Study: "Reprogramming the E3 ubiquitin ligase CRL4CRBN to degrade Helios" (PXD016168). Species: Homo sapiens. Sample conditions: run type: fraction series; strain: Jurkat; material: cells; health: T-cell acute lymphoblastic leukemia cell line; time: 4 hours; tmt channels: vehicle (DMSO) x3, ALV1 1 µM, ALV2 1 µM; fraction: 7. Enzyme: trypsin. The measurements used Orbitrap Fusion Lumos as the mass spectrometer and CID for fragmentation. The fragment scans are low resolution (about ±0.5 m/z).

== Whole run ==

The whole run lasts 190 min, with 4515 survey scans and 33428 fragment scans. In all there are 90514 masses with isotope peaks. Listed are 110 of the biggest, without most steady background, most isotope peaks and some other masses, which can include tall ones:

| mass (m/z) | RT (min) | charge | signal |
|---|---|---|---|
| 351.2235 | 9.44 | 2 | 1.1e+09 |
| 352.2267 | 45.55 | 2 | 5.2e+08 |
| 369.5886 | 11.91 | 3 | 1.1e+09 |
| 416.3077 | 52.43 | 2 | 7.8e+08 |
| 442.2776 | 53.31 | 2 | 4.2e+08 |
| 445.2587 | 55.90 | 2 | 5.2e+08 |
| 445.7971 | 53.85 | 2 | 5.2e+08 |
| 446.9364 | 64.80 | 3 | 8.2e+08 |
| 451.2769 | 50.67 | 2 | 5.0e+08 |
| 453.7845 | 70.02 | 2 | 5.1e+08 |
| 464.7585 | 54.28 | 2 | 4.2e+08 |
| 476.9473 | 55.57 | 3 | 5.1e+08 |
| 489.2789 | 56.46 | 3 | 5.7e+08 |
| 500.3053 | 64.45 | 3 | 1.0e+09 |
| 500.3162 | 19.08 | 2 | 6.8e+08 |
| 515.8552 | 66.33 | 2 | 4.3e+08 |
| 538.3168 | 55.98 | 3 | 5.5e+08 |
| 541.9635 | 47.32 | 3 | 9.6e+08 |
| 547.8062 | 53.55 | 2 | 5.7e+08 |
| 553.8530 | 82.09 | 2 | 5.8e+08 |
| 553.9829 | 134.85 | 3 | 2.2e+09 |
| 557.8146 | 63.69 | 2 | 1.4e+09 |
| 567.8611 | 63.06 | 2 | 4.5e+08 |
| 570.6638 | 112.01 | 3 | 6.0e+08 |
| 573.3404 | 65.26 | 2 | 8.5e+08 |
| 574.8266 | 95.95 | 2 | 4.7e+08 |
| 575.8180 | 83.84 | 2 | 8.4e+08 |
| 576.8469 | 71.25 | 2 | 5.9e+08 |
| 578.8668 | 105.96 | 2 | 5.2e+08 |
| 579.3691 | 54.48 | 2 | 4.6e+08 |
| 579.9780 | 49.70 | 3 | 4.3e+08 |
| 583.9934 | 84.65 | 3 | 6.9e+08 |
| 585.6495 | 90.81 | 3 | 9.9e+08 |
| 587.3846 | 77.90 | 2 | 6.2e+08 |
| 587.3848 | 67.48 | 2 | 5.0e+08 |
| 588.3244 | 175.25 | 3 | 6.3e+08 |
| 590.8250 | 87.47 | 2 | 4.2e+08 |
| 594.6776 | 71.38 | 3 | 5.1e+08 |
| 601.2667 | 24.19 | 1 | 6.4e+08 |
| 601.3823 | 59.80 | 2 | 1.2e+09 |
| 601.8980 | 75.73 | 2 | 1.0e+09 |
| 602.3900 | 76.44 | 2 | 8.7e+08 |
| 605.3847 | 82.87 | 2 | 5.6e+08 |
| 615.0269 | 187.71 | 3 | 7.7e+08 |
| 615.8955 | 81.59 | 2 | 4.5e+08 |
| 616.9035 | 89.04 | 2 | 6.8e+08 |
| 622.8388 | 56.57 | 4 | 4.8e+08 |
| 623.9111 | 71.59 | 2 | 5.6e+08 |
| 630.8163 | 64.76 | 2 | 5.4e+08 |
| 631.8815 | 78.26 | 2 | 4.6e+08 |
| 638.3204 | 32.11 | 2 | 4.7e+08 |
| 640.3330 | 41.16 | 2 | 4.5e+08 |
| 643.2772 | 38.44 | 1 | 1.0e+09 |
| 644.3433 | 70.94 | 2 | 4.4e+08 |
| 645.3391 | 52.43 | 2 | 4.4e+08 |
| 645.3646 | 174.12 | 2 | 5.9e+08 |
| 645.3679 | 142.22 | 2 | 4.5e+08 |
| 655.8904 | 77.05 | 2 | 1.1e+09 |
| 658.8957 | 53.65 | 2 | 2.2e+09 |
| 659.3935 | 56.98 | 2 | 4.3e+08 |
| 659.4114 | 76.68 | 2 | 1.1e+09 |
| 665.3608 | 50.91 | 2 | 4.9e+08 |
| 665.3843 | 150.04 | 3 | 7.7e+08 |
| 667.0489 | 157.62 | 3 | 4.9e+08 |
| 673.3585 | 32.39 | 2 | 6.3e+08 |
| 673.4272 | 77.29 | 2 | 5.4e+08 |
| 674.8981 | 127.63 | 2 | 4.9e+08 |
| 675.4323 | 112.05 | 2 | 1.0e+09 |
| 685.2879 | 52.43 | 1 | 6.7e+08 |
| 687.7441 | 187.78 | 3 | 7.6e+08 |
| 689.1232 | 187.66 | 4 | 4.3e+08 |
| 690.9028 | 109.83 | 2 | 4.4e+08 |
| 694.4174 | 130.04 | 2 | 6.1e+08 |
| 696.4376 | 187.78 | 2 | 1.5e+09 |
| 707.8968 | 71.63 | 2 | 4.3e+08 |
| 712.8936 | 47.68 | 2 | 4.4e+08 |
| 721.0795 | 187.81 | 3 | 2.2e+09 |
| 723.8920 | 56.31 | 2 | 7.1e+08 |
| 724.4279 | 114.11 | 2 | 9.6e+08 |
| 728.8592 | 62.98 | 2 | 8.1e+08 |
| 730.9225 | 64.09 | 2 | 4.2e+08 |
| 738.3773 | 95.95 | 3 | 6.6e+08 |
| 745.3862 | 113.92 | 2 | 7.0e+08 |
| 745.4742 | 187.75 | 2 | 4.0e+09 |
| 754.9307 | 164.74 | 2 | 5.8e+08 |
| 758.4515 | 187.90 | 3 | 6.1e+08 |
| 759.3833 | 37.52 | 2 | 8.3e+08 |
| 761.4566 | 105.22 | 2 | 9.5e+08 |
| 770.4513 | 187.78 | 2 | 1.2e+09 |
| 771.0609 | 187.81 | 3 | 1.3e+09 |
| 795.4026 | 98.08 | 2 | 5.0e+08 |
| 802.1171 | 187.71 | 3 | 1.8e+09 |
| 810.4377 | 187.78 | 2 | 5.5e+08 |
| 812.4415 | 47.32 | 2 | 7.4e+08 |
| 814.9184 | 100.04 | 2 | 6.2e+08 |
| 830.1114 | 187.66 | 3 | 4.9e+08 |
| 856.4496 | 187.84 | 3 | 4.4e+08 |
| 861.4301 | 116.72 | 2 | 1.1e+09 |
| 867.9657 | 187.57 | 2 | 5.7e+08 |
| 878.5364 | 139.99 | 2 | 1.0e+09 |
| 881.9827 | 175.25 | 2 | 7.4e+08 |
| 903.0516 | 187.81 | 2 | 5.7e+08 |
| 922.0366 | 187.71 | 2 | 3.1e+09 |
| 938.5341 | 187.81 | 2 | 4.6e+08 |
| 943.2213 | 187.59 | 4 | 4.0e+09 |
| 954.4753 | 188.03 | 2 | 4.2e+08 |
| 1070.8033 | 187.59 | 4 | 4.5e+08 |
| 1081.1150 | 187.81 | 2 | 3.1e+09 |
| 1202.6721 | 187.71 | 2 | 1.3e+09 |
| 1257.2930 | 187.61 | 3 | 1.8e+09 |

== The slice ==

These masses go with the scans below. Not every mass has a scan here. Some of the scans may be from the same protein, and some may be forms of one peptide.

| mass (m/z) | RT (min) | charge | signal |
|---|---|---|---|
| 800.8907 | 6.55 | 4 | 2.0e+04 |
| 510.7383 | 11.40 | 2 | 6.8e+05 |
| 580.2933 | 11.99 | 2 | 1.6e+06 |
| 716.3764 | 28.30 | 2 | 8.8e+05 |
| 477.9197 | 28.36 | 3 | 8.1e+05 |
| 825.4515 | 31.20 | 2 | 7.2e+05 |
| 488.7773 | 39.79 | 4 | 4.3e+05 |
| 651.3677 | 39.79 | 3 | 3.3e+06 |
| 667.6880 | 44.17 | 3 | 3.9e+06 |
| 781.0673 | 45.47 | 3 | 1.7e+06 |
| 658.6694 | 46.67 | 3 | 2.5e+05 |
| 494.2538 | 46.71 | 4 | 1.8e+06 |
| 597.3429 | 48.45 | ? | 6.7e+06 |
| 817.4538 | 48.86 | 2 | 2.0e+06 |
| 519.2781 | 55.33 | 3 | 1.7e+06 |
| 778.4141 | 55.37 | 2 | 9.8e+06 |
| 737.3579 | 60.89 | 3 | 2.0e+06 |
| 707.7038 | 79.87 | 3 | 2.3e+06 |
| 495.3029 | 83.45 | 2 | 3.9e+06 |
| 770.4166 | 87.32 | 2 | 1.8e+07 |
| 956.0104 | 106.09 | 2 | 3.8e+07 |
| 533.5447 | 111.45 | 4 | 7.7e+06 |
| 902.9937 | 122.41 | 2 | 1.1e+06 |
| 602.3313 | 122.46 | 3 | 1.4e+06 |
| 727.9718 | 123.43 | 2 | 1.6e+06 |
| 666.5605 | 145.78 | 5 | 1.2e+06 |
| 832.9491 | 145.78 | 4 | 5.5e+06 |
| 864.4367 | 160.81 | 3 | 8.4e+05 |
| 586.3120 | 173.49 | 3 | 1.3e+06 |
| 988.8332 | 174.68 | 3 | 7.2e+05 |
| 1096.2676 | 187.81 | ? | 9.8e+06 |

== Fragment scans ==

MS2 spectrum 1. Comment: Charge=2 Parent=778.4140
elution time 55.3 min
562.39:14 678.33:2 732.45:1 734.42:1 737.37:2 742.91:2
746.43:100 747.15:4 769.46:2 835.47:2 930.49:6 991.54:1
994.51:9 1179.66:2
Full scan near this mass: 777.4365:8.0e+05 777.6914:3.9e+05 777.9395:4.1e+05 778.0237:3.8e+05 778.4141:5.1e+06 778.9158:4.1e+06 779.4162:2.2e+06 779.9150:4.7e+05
Peptide call: [TMT6plex]-M[Oxidation]TSGVTGDWK[TMT6plex] [high, 99%]
Assignments:
- 562.39: y2
- 734.42: y4
- 994.51: b8

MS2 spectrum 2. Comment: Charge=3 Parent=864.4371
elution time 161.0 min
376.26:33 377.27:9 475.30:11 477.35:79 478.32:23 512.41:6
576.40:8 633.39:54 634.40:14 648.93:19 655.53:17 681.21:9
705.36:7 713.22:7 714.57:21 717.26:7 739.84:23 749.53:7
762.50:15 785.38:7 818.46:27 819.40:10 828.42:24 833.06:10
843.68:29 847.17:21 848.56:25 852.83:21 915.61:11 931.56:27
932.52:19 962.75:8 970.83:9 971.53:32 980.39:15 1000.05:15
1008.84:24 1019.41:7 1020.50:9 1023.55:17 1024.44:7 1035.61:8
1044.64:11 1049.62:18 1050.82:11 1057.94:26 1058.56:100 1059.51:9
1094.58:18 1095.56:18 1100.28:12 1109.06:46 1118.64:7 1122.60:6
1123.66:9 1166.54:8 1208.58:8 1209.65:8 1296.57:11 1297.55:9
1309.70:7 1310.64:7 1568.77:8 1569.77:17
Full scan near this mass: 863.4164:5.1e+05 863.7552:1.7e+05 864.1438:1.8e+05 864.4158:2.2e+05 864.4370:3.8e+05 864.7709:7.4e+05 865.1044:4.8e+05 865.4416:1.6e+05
Peptide call: [TMT6plex]-DC[Carbamidomethyl]LSILYNTC[Carbamidomethyl]VC[Carbamidomethyl]TEGVTK[TMT6plex] [high, 99%]
Assignments:
- 376.26: y1
- 377.27: y1 13C
- 477.35: y2
- 478.32: y2 13C
- 512.41: y7^2+
- 576.40: y3
- 633.39: y4
- 634.40: y4 13C
- 655.53: b9^2+
- 705.36: b4
- 749.53: y11^2+
- 762.50: y5
- 785.38: b11^2+
- 818.46: b5
- 819.40: b5 13C
- 915.61: b13^2+
- 931.56: b6
- 932.52: b6 13C
- 980.39: b14^2+
- 1008.84: b15^2+
- 1023.55: y7
- 1024.44: y7 13C
- 1057.94: b16^2+
- 1094.58: b7
- 1122.60: y8
- 1208.58: b8
- 1209.65: b8 13C
- 1309.70: b9
- 1310.64: b9 13C
- 1568.77: b11

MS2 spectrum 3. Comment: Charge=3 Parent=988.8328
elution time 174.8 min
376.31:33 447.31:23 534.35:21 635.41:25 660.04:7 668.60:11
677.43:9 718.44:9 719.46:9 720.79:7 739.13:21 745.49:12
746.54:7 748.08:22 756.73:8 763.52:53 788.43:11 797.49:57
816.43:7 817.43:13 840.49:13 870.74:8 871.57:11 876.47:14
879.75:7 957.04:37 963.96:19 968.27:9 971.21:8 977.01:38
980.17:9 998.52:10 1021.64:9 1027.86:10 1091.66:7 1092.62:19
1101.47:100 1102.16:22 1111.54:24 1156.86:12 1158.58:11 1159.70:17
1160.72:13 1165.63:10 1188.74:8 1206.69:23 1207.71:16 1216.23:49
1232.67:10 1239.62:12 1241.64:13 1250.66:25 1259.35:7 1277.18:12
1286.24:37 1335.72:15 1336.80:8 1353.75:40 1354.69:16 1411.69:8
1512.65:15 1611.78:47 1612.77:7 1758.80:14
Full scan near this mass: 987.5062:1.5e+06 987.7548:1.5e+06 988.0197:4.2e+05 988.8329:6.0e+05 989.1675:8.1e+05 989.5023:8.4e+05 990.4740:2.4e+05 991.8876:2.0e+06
Peptide call: [TMT6plex]-C[Carbamidomethyl]WYTGTLQDGTVFDTNIQTSAK[TMT6plex] [high, 99%]
Assignments:
- 376.31: y1
- 447.31: y2
- 534.35: y3
- 635.41: y4
- 677.43: y10^2+
- 745.49: y5-H2O
- 746.54: y5-H2O 13C
- 748.08: b11-H2O^2+
- 756.73: b11^2+
- 763.52: y5
- 840.49: b4
- 876.47: y6
- 879.75: b13^2+
- 998.52: b6
- 1091.66: y8
- 1092.62: b17-H2O^2+
- 1101.47: b17^2+
- 1111.54: b7
- 1165.63: b18^2+
- 1188.74: y9-H2O
- 1206.69: y9
- 1207.71: y9 13C
- 1216.23: b19^2+
- 1239.62: b8
- 1250.66: b20-H2O^2+
- 1286.24: b21-H2O^2+
- 1335.72: y10-H2O
- 1336.80: y10-H2O 13C
- 1353.75: y10
- 1411.69: b10
- 1512.65: b11
- 1611.78: b12
- 1612.77: b12 13C
- 1758.80: b13

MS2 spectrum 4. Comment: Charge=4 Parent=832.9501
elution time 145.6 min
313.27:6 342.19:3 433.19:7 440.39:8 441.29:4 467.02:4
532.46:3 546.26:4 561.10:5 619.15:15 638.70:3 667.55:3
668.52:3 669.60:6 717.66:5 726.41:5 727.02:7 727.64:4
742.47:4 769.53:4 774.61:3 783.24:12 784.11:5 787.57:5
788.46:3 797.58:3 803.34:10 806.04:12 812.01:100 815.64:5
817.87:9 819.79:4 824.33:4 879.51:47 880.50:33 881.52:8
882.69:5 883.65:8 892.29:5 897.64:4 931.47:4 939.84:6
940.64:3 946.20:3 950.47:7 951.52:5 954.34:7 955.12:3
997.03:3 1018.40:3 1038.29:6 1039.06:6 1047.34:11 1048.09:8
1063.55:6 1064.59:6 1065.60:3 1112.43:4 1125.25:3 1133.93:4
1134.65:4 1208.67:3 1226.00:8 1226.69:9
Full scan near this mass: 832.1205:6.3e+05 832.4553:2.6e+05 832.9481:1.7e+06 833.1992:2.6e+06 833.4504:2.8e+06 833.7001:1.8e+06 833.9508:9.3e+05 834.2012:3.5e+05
Peptide call: [TMT6plex]-VEPMTYLGSSQNEVLNTK[TMT6plex]PDYQK[TMT6plex] [high, 99%]
Assignments:
- 619.15: y6^2+
- 783.24: y9^2+
- 879.51: y5
- 880.50: y5 13C
- 950.47: b6
- 951.52: b6 13C
- 1047.34: b17^2+
- 1063.55: b7
- 1226.00: b18^2+

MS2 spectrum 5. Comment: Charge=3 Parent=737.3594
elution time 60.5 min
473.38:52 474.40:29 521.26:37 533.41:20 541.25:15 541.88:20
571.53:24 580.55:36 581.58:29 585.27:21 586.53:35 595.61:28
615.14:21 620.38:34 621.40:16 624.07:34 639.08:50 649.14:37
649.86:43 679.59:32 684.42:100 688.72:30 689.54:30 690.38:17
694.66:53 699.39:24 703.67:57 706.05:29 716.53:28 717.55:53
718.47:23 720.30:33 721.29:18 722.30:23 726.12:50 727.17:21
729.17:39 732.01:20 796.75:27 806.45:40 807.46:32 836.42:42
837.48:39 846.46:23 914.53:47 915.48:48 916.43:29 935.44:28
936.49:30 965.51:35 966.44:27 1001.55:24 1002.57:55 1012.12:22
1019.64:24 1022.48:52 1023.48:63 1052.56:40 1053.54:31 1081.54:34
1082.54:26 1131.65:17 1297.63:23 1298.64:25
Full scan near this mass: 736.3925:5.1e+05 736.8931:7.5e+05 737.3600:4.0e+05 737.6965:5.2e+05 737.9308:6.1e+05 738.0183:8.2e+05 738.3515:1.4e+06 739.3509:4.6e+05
Peptide call: unidentified

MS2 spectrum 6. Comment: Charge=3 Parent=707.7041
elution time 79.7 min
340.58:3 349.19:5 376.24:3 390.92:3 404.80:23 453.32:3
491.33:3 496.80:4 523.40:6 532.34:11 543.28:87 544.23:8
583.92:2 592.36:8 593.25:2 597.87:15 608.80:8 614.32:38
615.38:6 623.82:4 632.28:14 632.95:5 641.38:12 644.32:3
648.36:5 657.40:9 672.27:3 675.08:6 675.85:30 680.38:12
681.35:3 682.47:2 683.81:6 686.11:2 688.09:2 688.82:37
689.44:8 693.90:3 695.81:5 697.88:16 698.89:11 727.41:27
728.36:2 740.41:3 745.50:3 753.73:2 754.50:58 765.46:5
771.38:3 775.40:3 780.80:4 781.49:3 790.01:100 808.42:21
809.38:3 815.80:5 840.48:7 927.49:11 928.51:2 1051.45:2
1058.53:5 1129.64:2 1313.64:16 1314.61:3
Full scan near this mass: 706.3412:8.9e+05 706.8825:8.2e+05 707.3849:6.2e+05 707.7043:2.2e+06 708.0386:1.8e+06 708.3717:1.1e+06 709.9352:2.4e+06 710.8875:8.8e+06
Peptide call: [TMT6plex]-SPEHQPSAMSLLAPPSSR [high, 99%]
Assignments:
- 349.19: y3
- 404.80: b5^2+
- 453.32: b6^2+
- 496.80: b7^2+
- 532.34: b8^2+
- 543.28: y5 or b3
- 597.87: b9^2+
- 608.80: y12^2+
- 614.32: y6
- 615.38: y6 13C
- 632.28: b10-H2O^2+
- 641.38: b10^2+
- 657.40: y13^2+
- 680.38: b4
- 681.35: b4 13C
- 688.82: b11-H2O^2+
- 697.88: b11^2+
- 727.41: y7
- 728.36: y7 13C
- 754.50: b12^2+
- 790.01: y15^2+ or b13^2+
- 808.42: b5
- 809.38: b5 13C
- 840.48: y8
- 927.49: y9
- 928.51: y9 13C
- 1058.53: y10
- 1129.64: y11
- 1313.64: y13
- 1314.61: y13 13C

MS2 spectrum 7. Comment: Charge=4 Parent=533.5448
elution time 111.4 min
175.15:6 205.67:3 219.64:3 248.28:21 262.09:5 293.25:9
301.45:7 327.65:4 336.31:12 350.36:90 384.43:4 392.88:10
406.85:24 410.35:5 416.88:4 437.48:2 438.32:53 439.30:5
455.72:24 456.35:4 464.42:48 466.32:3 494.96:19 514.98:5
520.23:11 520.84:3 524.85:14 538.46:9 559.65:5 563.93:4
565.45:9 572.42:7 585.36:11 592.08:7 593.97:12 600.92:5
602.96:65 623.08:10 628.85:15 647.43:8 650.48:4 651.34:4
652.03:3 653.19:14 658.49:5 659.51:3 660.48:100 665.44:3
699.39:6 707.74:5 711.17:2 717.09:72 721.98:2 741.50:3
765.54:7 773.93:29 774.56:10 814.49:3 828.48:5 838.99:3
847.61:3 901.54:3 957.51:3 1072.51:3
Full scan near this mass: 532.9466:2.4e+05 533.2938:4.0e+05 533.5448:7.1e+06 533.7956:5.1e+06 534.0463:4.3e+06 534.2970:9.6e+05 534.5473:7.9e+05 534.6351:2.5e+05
Peptide call: unknown

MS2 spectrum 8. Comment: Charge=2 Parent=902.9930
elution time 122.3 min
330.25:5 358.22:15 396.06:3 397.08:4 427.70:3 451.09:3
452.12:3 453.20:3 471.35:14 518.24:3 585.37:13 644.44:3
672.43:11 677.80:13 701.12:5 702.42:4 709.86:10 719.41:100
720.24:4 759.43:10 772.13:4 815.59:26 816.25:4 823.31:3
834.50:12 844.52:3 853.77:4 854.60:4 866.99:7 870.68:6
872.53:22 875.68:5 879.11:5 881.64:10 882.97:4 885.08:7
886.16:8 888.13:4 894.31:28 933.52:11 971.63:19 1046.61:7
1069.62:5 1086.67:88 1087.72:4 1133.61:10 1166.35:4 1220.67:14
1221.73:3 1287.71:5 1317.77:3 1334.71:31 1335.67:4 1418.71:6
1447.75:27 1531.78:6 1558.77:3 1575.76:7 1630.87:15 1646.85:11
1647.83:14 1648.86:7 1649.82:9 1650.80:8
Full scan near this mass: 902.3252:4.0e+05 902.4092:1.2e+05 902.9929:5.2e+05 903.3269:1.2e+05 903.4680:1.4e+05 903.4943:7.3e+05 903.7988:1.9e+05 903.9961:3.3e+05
Peptide call: [TMT6plex]-QINSSLVDSNMLVR [high, 99%]
Assignments:
- 330.25: a1
- 358.22: b1
- 471.35: b2
- 518.24: y4
- 585.37: b3
- 644.44: a4
- 672.43: b4
- 702.42: y6-NH3
- 719.41: y6
- 720.24: y6 13C
- 759.43: b5
- 834.50: y7
- 844.52: a6
- 854.60: b6-H2O
- 872.53: b6
- 894.31: parent-H2O^2+
- 933.52: y8
- 971.63: b7
- 1046.61: y9
- 1069.62: b8-NH3
- 1086.67: b8
- 1087.72: b8 13C
- 1133.61: y10
- 1220.67: y11
- 1221.73: y11 13C
- 1287.71: b10
- 1317.77: y12-NH3
- 1334.71: y12
- 1335.67: y12 13C
- 1418.71: b11
- 1447.75: y13
- 1531.78: b12
- 1630.87: b13

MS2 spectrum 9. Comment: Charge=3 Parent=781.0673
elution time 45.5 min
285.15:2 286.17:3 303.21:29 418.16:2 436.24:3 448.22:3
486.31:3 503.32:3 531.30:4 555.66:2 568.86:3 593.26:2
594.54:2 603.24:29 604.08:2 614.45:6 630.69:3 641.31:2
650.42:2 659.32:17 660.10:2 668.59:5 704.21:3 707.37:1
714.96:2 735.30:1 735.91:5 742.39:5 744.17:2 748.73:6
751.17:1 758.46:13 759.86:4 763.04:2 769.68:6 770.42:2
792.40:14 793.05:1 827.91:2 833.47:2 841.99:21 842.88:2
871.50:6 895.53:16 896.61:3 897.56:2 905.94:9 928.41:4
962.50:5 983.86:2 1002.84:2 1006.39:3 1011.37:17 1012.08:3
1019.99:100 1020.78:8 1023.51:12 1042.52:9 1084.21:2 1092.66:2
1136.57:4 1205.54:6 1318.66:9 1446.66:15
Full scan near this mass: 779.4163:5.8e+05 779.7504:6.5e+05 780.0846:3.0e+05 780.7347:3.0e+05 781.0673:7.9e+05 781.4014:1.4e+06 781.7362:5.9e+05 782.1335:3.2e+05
Peptide call: [TMT6plex]-QQQQEGNYLQHVQLDQR [high, 99%]
Assignments:
- 286.17: y2-NH3
- 303.21: y2
- 448.22: y7^2+
- 486.31: b2
- 503.32: y8-H2O^2+
- 531.30: y4
- 568.86: y9^2+
- 603.24: b8^2+
- 614.45: b3
- 659.32: y5
- 735.91: y12^2+
- 742.39: b4
- 758.46: y6
- 792.40: b11^2+
- 841.99: b12^2+
- 871.50: b5
- 895.53: y7
- 896.61: y7 13C
- 905.94: b13^2+
- 962.50: b14^2+
- 1011.37: b15-H2O^2+ or b15-NH3^2+
- 1019.99: b15^2+
- 1023.51: y8
- 1042.52: b7
- 1084.21: b16^2+
- 1136.57: y9
- 1205.54: b8
- 1318.66: b9
- 1446.66: b10

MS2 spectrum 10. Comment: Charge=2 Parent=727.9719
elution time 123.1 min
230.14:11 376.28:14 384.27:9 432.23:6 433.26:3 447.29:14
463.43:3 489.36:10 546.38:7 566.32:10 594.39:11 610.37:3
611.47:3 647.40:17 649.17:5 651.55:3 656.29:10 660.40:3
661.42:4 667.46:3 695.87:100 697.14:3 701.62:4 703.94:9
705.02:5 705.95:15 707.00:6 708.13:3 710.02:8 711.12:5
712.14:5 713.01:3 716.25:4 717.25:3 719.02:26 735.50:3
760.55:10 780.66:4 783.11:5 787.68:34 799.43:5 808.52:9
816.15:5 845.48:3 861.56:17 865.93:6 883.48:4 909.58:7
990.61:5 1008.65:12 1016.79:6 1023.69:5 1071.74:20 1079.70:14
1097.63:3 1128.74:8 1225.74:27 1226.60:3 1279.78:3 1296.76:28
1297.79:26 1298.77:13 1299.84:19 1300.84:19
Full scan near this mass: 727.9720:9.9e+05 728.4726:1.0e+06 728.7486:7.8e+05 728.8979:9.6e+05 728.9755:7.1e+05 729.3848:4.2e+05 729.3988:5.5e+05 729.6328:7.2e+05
Peptide call: [TMT6plex]-PGPITLTVAK[TMT6plex] [high, 99%]
Assignments:
- 376.28: y1
- 384.27: b2
- 447.29: y2
- 463.43: b3-H2O
- 546.38: y3
- 566.32: a4
- 594.39: b4
- 647.40: y4
- 667.46: a5
- 719.02: parent-H2O^2+
- 760.55: y5
- 808.52: b6
- 861.56: y6
- 909.58: b7
- 990.61: b8-H2O
- 1008.65: b8
- 1071.74: y8
- 1079.70: b9
- 1128.74: y9

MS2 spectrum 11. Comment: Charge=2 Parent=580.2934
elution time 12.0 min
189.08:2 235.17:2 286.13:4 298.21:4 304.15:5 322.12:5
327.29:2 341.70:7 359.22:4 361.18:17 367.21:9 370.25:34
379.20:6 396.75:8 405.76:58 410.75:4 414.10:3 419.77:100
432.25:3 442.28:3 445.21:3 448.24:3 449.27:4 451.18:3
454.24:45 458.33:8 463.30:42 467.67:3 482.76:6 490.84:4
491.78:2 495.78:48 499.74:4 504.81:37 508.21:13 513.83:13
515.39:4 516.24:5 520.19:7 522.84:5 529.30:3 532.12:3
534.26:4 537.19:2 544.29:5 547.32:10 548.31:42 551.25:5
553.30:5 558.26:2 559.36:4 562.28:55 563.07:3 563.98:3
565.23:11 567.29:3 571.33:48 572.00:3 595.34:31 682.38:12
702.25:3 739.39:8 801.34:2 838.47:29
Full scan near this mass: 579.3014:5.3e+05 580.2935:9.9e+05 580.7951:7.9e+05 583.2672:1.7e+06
Peptide call: [TMT6plex]-EVHSGVSTD [high, 99%]
Assignments:
- 235.17: y2
- 304.15: y3-H2O
- 322.12: y3
- 359.22: b1
- 361.18: b5-H2O^2+
- 370.25: b5^2+
- 419.77: b6^2+
- 458.33: b2
- 463.30: b7^2+
- 513.83: b8^2+
- 547.32: y6-H2O
- 565.23: y6
- 567.29: a3
- 571.33: parent-H2O^2+
- 595.34: b3
- 682.38: b4
- 702.25: y7
- 739.39: b5
- 801.34: y8
- 838.47: b6

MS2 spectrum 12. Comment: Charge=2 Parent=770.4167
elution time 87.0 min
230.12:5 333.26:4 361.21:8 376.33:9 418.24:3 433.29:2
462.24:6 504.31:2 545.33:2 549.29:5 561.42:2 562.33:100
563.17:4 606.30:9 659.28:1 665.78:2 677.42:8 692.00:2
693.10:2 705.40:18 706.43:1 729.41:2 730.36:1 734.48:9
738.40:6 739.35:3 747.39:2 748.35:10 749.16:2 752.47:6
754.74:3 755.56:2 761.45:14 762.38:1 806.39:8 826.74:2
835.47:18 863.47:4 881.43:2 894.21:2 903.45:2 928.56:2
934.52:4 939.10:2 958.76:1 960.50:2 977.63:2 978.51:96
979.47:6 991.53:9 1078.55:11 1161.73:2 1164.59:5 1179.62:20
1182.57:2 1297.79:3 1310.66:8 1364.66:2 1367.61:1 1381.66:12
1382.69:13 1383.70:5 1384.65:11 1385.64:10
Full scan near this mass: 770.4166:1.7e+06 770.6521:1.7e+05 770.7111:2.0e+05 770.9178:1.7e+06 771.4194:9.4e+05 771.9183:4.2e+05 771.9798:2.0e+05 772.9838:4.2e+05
Compared with scan 1, this peptide measures about 15.99 Da lighter. Shared peaks include scan 1's y2 and y4. Moved by the same mass: that scan's b8 to 978.51.
Peptide call: [TMT6plex]-MTSGVTGDWK[TMT6plex] [high, 99%]
Assignments:
- 333.26: a1
- 361.21: b1
- 376.33: y1
- 418.24: y5^2+
- 462.24: b2
- 549.29: b3
- 562.33: y2
- 563.17: y2 13C
- 606.30: b4
- 677.42: y3
- 705.40: b5
- 706.43: b5 13C
- 734.48: y4
- 761.45: parent-H2O^2+
- 806.39: b6
- 835.47: y5
- 863.47: b7
- 934.52: y6
- 960.50: b8-H2O
- 978.51: b8
- 979.47: b8 13C
- 991.53: y7
- 1078.55: y8
- 1164.59: b9
- 1179.62: y9

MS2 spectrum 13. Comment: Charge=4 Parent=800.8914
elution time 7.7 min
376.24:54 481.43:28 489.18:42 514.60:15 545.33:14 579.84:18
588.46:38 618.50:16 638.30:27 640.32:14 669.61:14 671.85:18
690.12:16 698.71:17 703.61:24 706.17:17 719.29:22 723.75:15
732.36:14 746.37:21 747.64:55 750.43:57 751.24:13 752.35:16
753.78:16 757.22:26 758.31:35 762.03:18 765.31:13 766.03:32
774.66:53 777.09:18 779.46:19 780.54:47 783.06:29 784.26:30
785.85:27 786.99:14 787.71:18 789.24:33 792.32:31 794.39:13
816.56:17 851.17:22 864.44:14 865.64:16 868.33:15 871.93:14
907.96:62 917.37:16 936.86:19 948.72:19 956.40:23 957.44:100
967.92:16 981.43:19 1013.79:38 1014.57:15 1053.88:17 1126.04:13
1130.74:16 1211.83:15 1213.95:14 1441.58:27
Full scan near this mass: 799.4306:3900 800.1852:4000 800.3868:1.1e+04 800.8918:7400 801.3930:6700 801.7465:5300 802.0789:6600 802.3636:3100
Peptide call: none found

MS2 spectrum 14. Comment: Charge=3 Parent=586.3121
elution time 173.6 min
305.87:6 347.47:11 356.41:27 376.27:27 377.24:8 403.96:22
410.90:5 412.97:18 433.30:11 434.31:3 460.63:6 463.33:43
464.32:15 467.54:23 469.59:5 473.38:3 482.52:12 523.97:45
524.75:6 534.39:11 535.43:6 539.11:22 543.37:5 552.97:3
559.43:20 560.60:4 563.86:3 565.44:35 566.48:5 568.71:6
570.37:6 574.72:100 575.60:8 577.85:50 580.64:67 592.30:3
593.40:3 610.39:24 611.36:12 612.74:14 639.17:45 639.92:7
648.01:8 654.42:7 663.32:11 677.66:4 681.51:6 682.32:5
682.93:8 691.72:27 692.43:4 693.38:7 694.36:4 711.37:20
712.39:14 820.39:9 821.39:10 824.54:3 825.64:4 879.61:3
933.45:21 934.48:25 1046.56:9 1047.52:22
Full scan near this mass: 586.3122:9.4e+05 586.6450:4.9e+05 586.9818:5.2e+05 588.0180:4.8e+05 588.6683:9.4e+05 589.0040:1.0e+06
Peptide call: [TMT6plex]-GW[Dioxidation]DEALLTM[Oxidation]SK[TMT6plex] [medium, 70%]
Assignments:
- 356.41: y4^2+
- 376.27: y1
- 377.24: y1 13C
- 403.96: y5-H2O^2+
- 412.97: y5^2+
- 463.33: y2
- 464.32: y2 13C
- 467.54: b6^2+
- 523.97: b7^2+
- 565.44: b8-H2O^2+
- 574.72: b8^2+
- 580.64: parent-H2O^3+
- 593.40: y3-NH3
- 610.39: y3
- 611.36: y3 13C
- 691.72: b10^2+
- 693.38: y4-H2O
- 711.37: y4
- 820.39: b5
- 824.54: y5
- 933.45: b6
- 1046.56: b7

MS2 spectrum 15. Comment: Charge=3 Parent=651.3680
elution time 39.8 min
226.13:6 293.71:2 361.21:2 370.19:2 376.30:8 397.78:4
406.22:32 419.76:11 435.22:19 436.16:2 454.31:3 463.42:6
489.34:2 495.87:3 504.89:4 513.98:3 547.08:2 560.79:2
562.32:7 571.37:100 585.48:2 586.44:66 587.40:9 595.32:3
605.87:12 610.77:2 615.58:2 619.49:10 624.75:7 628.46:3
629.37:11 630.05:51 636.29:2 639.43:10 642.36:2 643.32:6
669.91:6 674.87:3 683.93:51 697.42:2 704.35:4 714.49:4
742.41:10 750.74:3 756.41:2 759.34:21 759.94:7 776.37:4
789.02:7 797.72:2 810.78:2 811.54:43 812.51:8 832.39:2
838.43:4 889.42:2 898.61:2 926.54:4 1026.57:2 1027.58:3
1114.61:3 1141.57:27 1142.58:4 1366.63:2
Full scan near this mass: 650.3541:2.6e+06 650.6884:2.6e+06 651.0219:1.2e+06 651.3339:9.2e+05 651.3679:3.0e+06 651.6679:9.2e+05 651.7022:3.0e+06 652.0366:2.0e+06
Against scan 11, the neutral mass is about 792.51 Da heavier. Recurring here: that scan's b3, b6, b6^2+, b7^2+ and b8^2+. Shifted by that mass: scan 11's y2 to 1027.58 (y7 here), y3 to 1114.61 (y8 here).
Peptide call: [TMT6plex]-EVHSGVSTDPQPLK[TMT6plex] [high, 99%]
Assignments:
- 293.71: y3^2+
- 376.30: y1
- 406.22: y5^2+
- 419.76: b6^2+
- 454.31: b7-H2O^2+
- 463.42: b7^2+
- 489.34: y2
- 513.98: b8^2+
- 562.32: b9-H2O^2+
- 571.37: b9^2+
- 586.44: y3
- 587.40: y3 13C
- 595.32: b3
- 619.49: b10^2+
- 674.87: b11-H2O^2+
- 683.93: b11^2+
- 714.49: y4
- 811.54: y5
- 812.51: y5 13C
- 838.43: b6
- 926.54: y6
- 1026.57: b8
- 1027.58: y7
- 1114.61: y8
- 1141.57: b9
- 1142.58: b9 13C
- 1366.63: b11

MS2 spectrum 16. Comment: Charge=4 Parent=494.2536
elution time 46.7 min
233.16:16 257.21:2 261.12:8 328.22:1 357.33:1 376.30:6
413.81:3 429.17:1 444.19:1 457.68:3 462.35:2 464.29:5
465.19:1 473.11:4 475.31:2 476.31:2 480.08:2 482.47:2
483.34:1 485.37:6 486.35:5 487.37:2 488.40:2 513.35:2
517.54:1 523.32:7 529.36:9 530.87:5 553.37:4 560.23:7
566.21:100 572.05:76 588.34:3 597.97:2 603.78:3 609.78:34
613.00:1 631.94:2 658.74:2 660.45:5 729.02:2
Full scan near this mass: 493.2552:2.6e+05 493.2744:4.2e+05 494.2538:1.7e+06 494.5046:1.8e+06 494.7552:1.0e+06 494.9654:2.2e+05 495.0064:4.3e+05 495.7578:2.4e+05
Peptide call: FLQEHGSDSFLAEHK[TMT6plex] [high, 99%]
Assignments:
- 233.16: a2
- 257.21: y2^2+
- 261.12: b2
- 376.30: y1
- 413.81: y5^2+
- 457.68: b8^2+
- 529.36: y12^3+
- 530.87: y7^2+
- 572.05: y13^3+
- 588.34: y8^2+
- 609.78: y14^3+
- 660.45: y10^2+
- 729.02: y11^2+

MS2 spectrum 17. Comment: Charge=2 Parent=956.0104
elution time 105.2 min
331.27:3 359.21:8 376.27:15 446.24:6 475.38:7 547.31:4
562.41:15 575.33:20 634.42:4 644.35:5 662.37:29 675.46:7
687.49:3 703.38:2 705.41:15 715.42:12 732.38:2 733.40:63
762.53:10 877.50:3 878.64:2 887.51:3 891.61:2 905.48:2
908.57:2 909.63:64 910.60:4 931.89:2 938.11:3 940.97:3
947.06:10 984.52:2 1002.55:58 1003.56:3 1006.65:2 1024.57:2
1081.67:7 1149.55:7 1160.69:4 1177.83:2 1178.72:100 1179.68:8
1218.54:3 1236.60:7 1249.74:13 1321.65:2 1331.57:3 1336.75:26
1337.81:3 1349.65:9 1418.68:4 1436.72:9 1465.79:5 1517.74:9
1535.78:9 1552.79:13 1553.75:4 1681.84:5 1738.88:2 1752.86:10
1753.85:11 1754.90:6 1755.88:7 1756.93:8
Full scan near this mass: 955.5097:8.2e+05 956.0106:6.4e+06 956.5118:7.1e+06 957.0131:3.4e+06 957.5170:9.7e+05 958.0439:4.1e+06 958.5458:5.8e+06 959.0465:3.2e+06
Peptide call: [TMT6plex]-ESESAPGDFSLSVK[TMT6plex] [high, 99%]
Assignments:
- 331.27: a1
- 359.21: b1
- 376.27: y1
- 446.24: b2
- 475.38: y2
- 547.31: a3
- 562.41: y3
- 575.33: b3
- 634.42: a4
- 644.35: b4-H2O
- 662.37: b4
- 675.46: y4
- 705.41: a5
- 715.42: b5-H2O
- 733.40: b5
- 762.53: y5
- 887.51: b7
- 891.61: y6-H2O
- 909.63: y6
- 910.60: y6 13C
- 947.06: parent-H2O^2+
- 984.52: b8-H2O
- 1002.55: b8
- 1003.56: b8 13C
- 1006.65: y7-H2O
- 1024.57: y7
- 1081.67: y8
- 1149.55: b9
- 1160.69: y9-H2O
- 1178.72: y9
- 1179.68: y9 13C
- 1218.54: b10-H2O
- 1236.60: b10
- 1249.74: y10
- 1321.65: a11
- 1331.57: b11-H2O
- 1336.75: y11
- 1337.81: y11 13C
- 1349.65: b11
- 1418.68: b12-H2O
- 1436.72: b12
- 1465.79: y12
- 1517.74: b13-H2O
- 1535.78: b13
- 1552.79: y13
- 1553.75: y13 13C

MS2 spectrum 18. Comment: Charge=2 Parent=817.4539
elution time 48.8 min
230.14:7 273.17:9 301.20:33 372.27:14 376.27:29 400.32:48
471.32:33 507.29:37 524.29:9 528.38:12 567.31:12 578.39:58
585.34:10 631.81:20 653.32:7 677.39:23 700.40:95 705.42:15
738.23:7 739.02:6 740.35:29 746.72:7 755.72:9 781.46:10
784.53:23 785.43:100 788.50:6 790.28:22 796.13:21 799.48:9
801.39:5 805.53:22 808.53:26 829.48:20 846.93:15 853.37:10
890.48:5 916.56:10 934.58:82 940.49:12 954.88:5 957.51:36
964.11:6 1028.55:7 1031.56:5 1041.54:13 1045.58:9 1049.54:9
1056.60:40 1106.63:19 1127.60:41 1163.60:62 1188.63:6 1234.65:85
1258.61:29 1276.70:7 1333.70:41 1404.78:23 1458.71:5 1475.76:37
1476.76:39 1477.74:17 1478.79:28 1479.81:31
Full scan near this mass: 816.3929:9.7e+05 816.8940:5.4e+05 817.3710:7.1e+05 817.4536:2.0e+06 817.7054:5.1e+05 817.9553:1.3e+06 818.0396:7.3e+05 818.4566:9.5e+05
Peptide call: [TMT6plex]-AVAGGDEQVAMK[TMT6plex] [high, 99%]
Assignments:
- 273.17: a1
- 301.20: b1
- 372.27: a2
- 376.27: y1
- 400.32: b2
- 471.32: b3
- 507.29: y2
- 528.38: b4
- 567.31: b5-H2O
- 578.39: y3
- 585.34: b5
- 677.39: y4
- 700.40: b6
- 788.50: y5-NH3
- 801.39: a7
- 805.53: y5
- 808.53: parent-H2O^2+
- 829.48: b7
- 916.56: y6-H2O
- 934.58: y6
- 940.49: b8-NH3
- 957.51: b8
- 1028.55: a9
- 1031.56: y7-H2O
- 1049.54: y7
- 1056.60: b9
- 1106.63: y8
- 1127.60: b10
- 1163.60: y9
- 1234.65: y10
- 1258.61: b11
- 1333.70: y11

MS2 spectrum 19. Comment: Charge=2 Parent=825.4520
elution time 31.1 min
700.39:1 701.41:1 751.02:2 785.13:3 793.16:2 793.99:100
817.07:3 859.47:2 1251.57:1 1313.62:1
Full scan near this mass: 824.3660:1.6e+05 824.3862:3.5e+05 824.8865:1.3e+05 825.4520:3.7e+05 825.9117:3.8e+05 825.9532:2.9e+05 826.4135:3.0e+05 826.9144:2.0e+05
Peptide call: [TMT6plex]-AVAGGDEQVAM[Oxidation]K[TMT6plex] [low, 60%]
Assignments:
- 700.39: b6

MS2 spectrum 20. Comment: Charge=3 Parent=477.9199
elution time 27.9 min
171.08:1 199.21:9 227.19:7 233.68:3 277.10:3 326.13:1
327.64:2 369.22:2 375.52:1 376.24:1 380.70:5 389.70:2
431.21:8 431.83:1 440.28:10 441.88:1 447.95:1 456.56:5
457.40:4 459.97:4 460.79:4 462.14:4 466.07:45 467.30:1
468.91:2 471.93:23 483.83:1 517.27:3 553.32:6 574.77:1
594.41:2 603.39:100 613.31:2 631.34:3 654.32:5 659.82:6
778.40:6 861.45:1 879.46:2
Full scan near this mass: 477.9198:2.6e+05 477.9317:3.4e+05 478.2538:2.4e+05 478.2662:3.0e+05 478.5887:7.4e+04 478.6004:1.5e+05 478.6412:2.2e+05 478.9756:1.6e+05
Peptide call: [TMT6plex]-ADQSFTSPPPR [high, 99%]
Assignments:
- 233.68: y4^2+
- 277.10: y5^2+
- 327.64: y6^2+
- 380.70: b5-H2O^2+
- 389.70: b5^2+
- 431.21: b6-H2O^2+
- 440.28: b6^2+
- 466.07: y4
- 471.93: parent-H2O^3+
- 553.32: y5
- 603.39: a4
- 631.34: b4
- 654.32: y6
- 778.40: b5
- 879.46: b6

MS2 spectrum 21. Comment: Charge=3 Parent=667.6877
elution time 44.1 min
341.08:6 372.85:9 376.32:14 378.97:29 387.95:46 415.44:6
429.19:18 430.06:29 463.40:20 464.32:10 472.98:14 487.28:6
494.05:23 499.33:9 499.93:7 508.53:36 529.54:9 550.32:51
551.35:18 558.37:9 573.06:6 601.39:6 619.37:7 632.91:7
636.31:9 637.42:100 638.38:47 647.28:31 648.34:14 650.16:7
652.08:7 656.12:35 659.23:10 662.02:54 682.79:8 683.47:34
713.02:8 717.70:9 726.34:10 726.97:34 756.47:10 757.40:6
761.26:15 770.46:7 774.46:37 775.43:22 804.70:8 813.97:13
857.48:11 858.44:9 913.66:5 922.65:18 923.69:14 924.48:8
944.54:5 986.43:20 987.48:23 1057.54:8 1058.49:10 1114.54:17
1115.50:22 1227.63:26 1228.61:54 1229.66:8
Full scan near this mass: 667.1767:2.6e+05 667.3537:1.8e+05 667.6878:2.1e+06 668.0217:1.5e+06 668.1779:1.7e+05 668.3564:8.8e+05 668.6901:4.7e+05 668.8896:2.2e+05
Peptide call: [TMT6plex]-EQC[Carbamidomethyl]PLEAGLHSSSK[TMT6plex] [high, 99%]
Assignments:
- 372.85: b4^2+
- 376.32: y1
- 387.95: y5^2+
- 463.40: y2
- 472.98: y7^2+
- 487.28: b2
- 499.33: y8-H2O^2+
- 508.53: y8^2+
- 529.54: b7^2+
- 550.32: y3
- 551.35: y3 13C
- 573.06: y9^2+
- 637.42: y4
- 638.38: y4 13C
- 647.28: b3
- 648.34: b3 13C
- 662.02: parent-H2O^3+
- 682.79: b10^2+
- 726.34: b11^2+ or b4-H2O
- 756.47: y5-H2O
- 774.46: y5
- 775.43: y5 13C
- 857.48: b5
- 944.54: y7
- 986.43: b6
- 1057.54: b7
- 1114.54: b8
- 1227.63: b9

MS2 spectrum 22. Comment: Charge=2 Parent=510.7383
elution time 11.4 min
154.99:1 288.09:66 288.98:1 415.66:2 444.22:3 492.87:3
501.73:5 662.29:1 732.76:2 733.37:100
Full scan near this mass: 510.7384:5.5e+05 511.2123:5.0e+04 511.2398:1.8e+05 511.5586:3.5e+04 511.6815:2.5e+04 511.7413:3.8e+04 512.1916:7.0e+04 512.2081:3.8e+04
Peptide call: [TMT6plex]-ESESAPGD [medium, 80%]
Assignments:
- 288.09: y3
- 501.73: parent-H2O^2+
- 733.37: b5

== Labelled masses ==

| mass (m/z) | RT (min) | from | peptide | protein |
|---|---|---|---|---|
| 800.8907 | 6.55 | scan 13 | not assigned | - |
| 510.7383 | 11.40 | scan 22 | [TMT6plex]-ESESAPGD (uncertain) | GRB2, if the peptide is right |
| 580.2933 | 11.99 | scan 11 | [TMT6plex]-EVHSGVSTD | TRB (or a close relative) |
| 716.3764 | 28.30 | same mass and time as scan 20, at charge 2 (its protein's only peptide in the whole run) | [TMT6plex]-ADQSFTSPPPR | TAF9B (or a close relative) (rests on one peptide) |
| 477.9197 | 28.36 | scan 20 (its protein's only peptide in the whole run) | [TMT6plex]-ADQSFTSPPPR | TAF9B (or a close relative) (rests on one peptide) |
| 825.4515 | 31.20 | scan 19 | [TMT6plex]-AVAGGDEQVAM[Oxidation]K[TMT6plex] (uncertain) | RBCK1, if the peptide is right |
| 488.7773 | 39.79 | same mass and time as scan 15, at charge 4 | [TMT6plex]-EVHSGVSTDPQPLK[TMT6plex] | TRB (or a close relative) |
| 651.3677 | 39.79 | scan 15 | [TMT6plex]-EVHSGVSTDPQPLK[TMT6plex] | TRB (or a close relative) |
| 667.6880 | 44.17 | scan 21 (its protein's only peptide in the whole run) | [TMT6plex]-EQC[Carbamidomethyl]PLEAGLHSSSK[TMT6plex] | SVIL (rests on one peptide) |
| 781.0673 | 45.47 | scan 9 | [TMT6plex]-QQQQEGNYLQHVQLDQR | RBCK1 |
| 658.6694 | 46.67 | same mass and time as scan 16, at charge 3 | FLQEHGSDSFLAEHK[TMT6plex] | FKBP3 |
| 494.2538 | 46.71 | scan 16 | FLQEHGSDSFLAEHK[TMT6plex] | FKBP3 |
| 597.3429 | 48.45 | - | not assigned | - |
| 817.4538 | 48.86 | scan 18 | [TMT6plex]-AVAGGDEQVAMK[TMT6plex] | RBCK1 |
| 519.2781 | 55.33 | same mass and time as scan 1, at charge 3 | [TMT6plex]-M[Oxidation]TSGVTGDWK[TMT6plex] | NDUFS1 |
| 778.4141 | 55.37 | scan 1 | [TMT6plex]-M[Oxidation]TSGVTGDWK[TMT6plex] | NDUFS1 |
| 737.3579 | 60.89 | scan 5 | not assigned | - |
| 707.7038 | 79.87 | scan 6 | [TMT6plex]-SPEHQPSAMSLLAPPSSR | CIT |
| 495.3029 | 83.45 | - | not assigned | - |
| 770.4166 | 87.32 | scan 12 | [TMT6plex]-MTSGVTGDWK[TMT6plex] | NDUFS1 |
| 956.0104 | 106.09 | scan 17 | [TMT6plex]-ESESAPGDFSLSVK[TMT6plex] | GRB2 |
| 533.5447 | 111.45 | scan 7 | not assigned | - |
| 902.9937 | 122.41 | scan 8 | [TMT6plex]-QINSSLVDSNMLVR | TRPC4AP |
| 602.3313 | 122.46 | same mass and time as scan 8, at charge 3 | [TMT6plex]-QINSSLVDSNMLVR | TRPC4AP |
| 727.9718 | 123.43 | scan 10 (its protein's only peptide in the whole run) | [TMT6plex]-PGPITLTVAK[TMT6plex] | DVL3 (rests on one peptide) |
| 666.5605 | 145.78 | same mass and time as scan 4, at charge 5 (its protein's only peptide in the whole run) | [TMT6plex]-VEPMTYLGSSQNEVLNTK[TMT6plex]PDYQK[TMT6plex] | DSN1 (rests on one peptide) |
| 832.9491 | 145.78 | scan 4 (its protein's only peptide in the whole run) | [TMT6plex]-VEPMTYLGSSQNEVLNTK[TMT6plex]PDYQK[TMT6plex] | DSN1 (rests on one peptide) |
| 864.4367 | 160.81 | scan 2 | [TMT6plex]-DC[Carbamidomethyl]LSILYNTC[Carbamidomethyl]VC[Carbamidomethyl]TEGVTK[TMT6plex] | TRPC4AP |
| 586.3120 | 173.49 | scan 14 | [TMT6plex]-GW[Dioxidation]DEALLTM[Oxidation]SK[TMT6plex] (uncertain) | FKBP3, if the peptide is right |
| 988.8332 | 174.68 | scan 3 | [TMT6plex]-C[Carbamidomethyl]WYTGTLQDGTVFDTNIQTSAK[TMT6plex] | FKBP3 |
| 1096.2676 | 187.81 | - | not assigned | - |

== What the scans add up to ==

- Scans 2 and 8: 2 peptides of Short transient receptor potential channel 4-associated protein (TRPC4AP, Q8TEL6). These scans cover residues 165-182 and 616-629 of its 797 residues.
- Scans 3 and 16: 2 peptides of Peptidyl-prolyl cis-trans isomerase FKBP3 (FKBP3, Q00688). These scans cover residues 28-42 and 133-154 of its 224 residues. Scan 14 may belong here too.
- Scans 9 and 18: 2 peptides of RanBP-type and C3HC4-type zinc finger-containing protein 1 (RBCK1, Q9BYM8). These scans cover residues 18-29 and 255-271 of its 510 residues. Scan 19 may belong here too.
- Scans 11 and 15: 2 peptides of T cell receptor beta chain MC.7.G5 (TRB, P0DTU4). These scans cover residues 187-200 of its 315 residues. Each could also come from a close relative.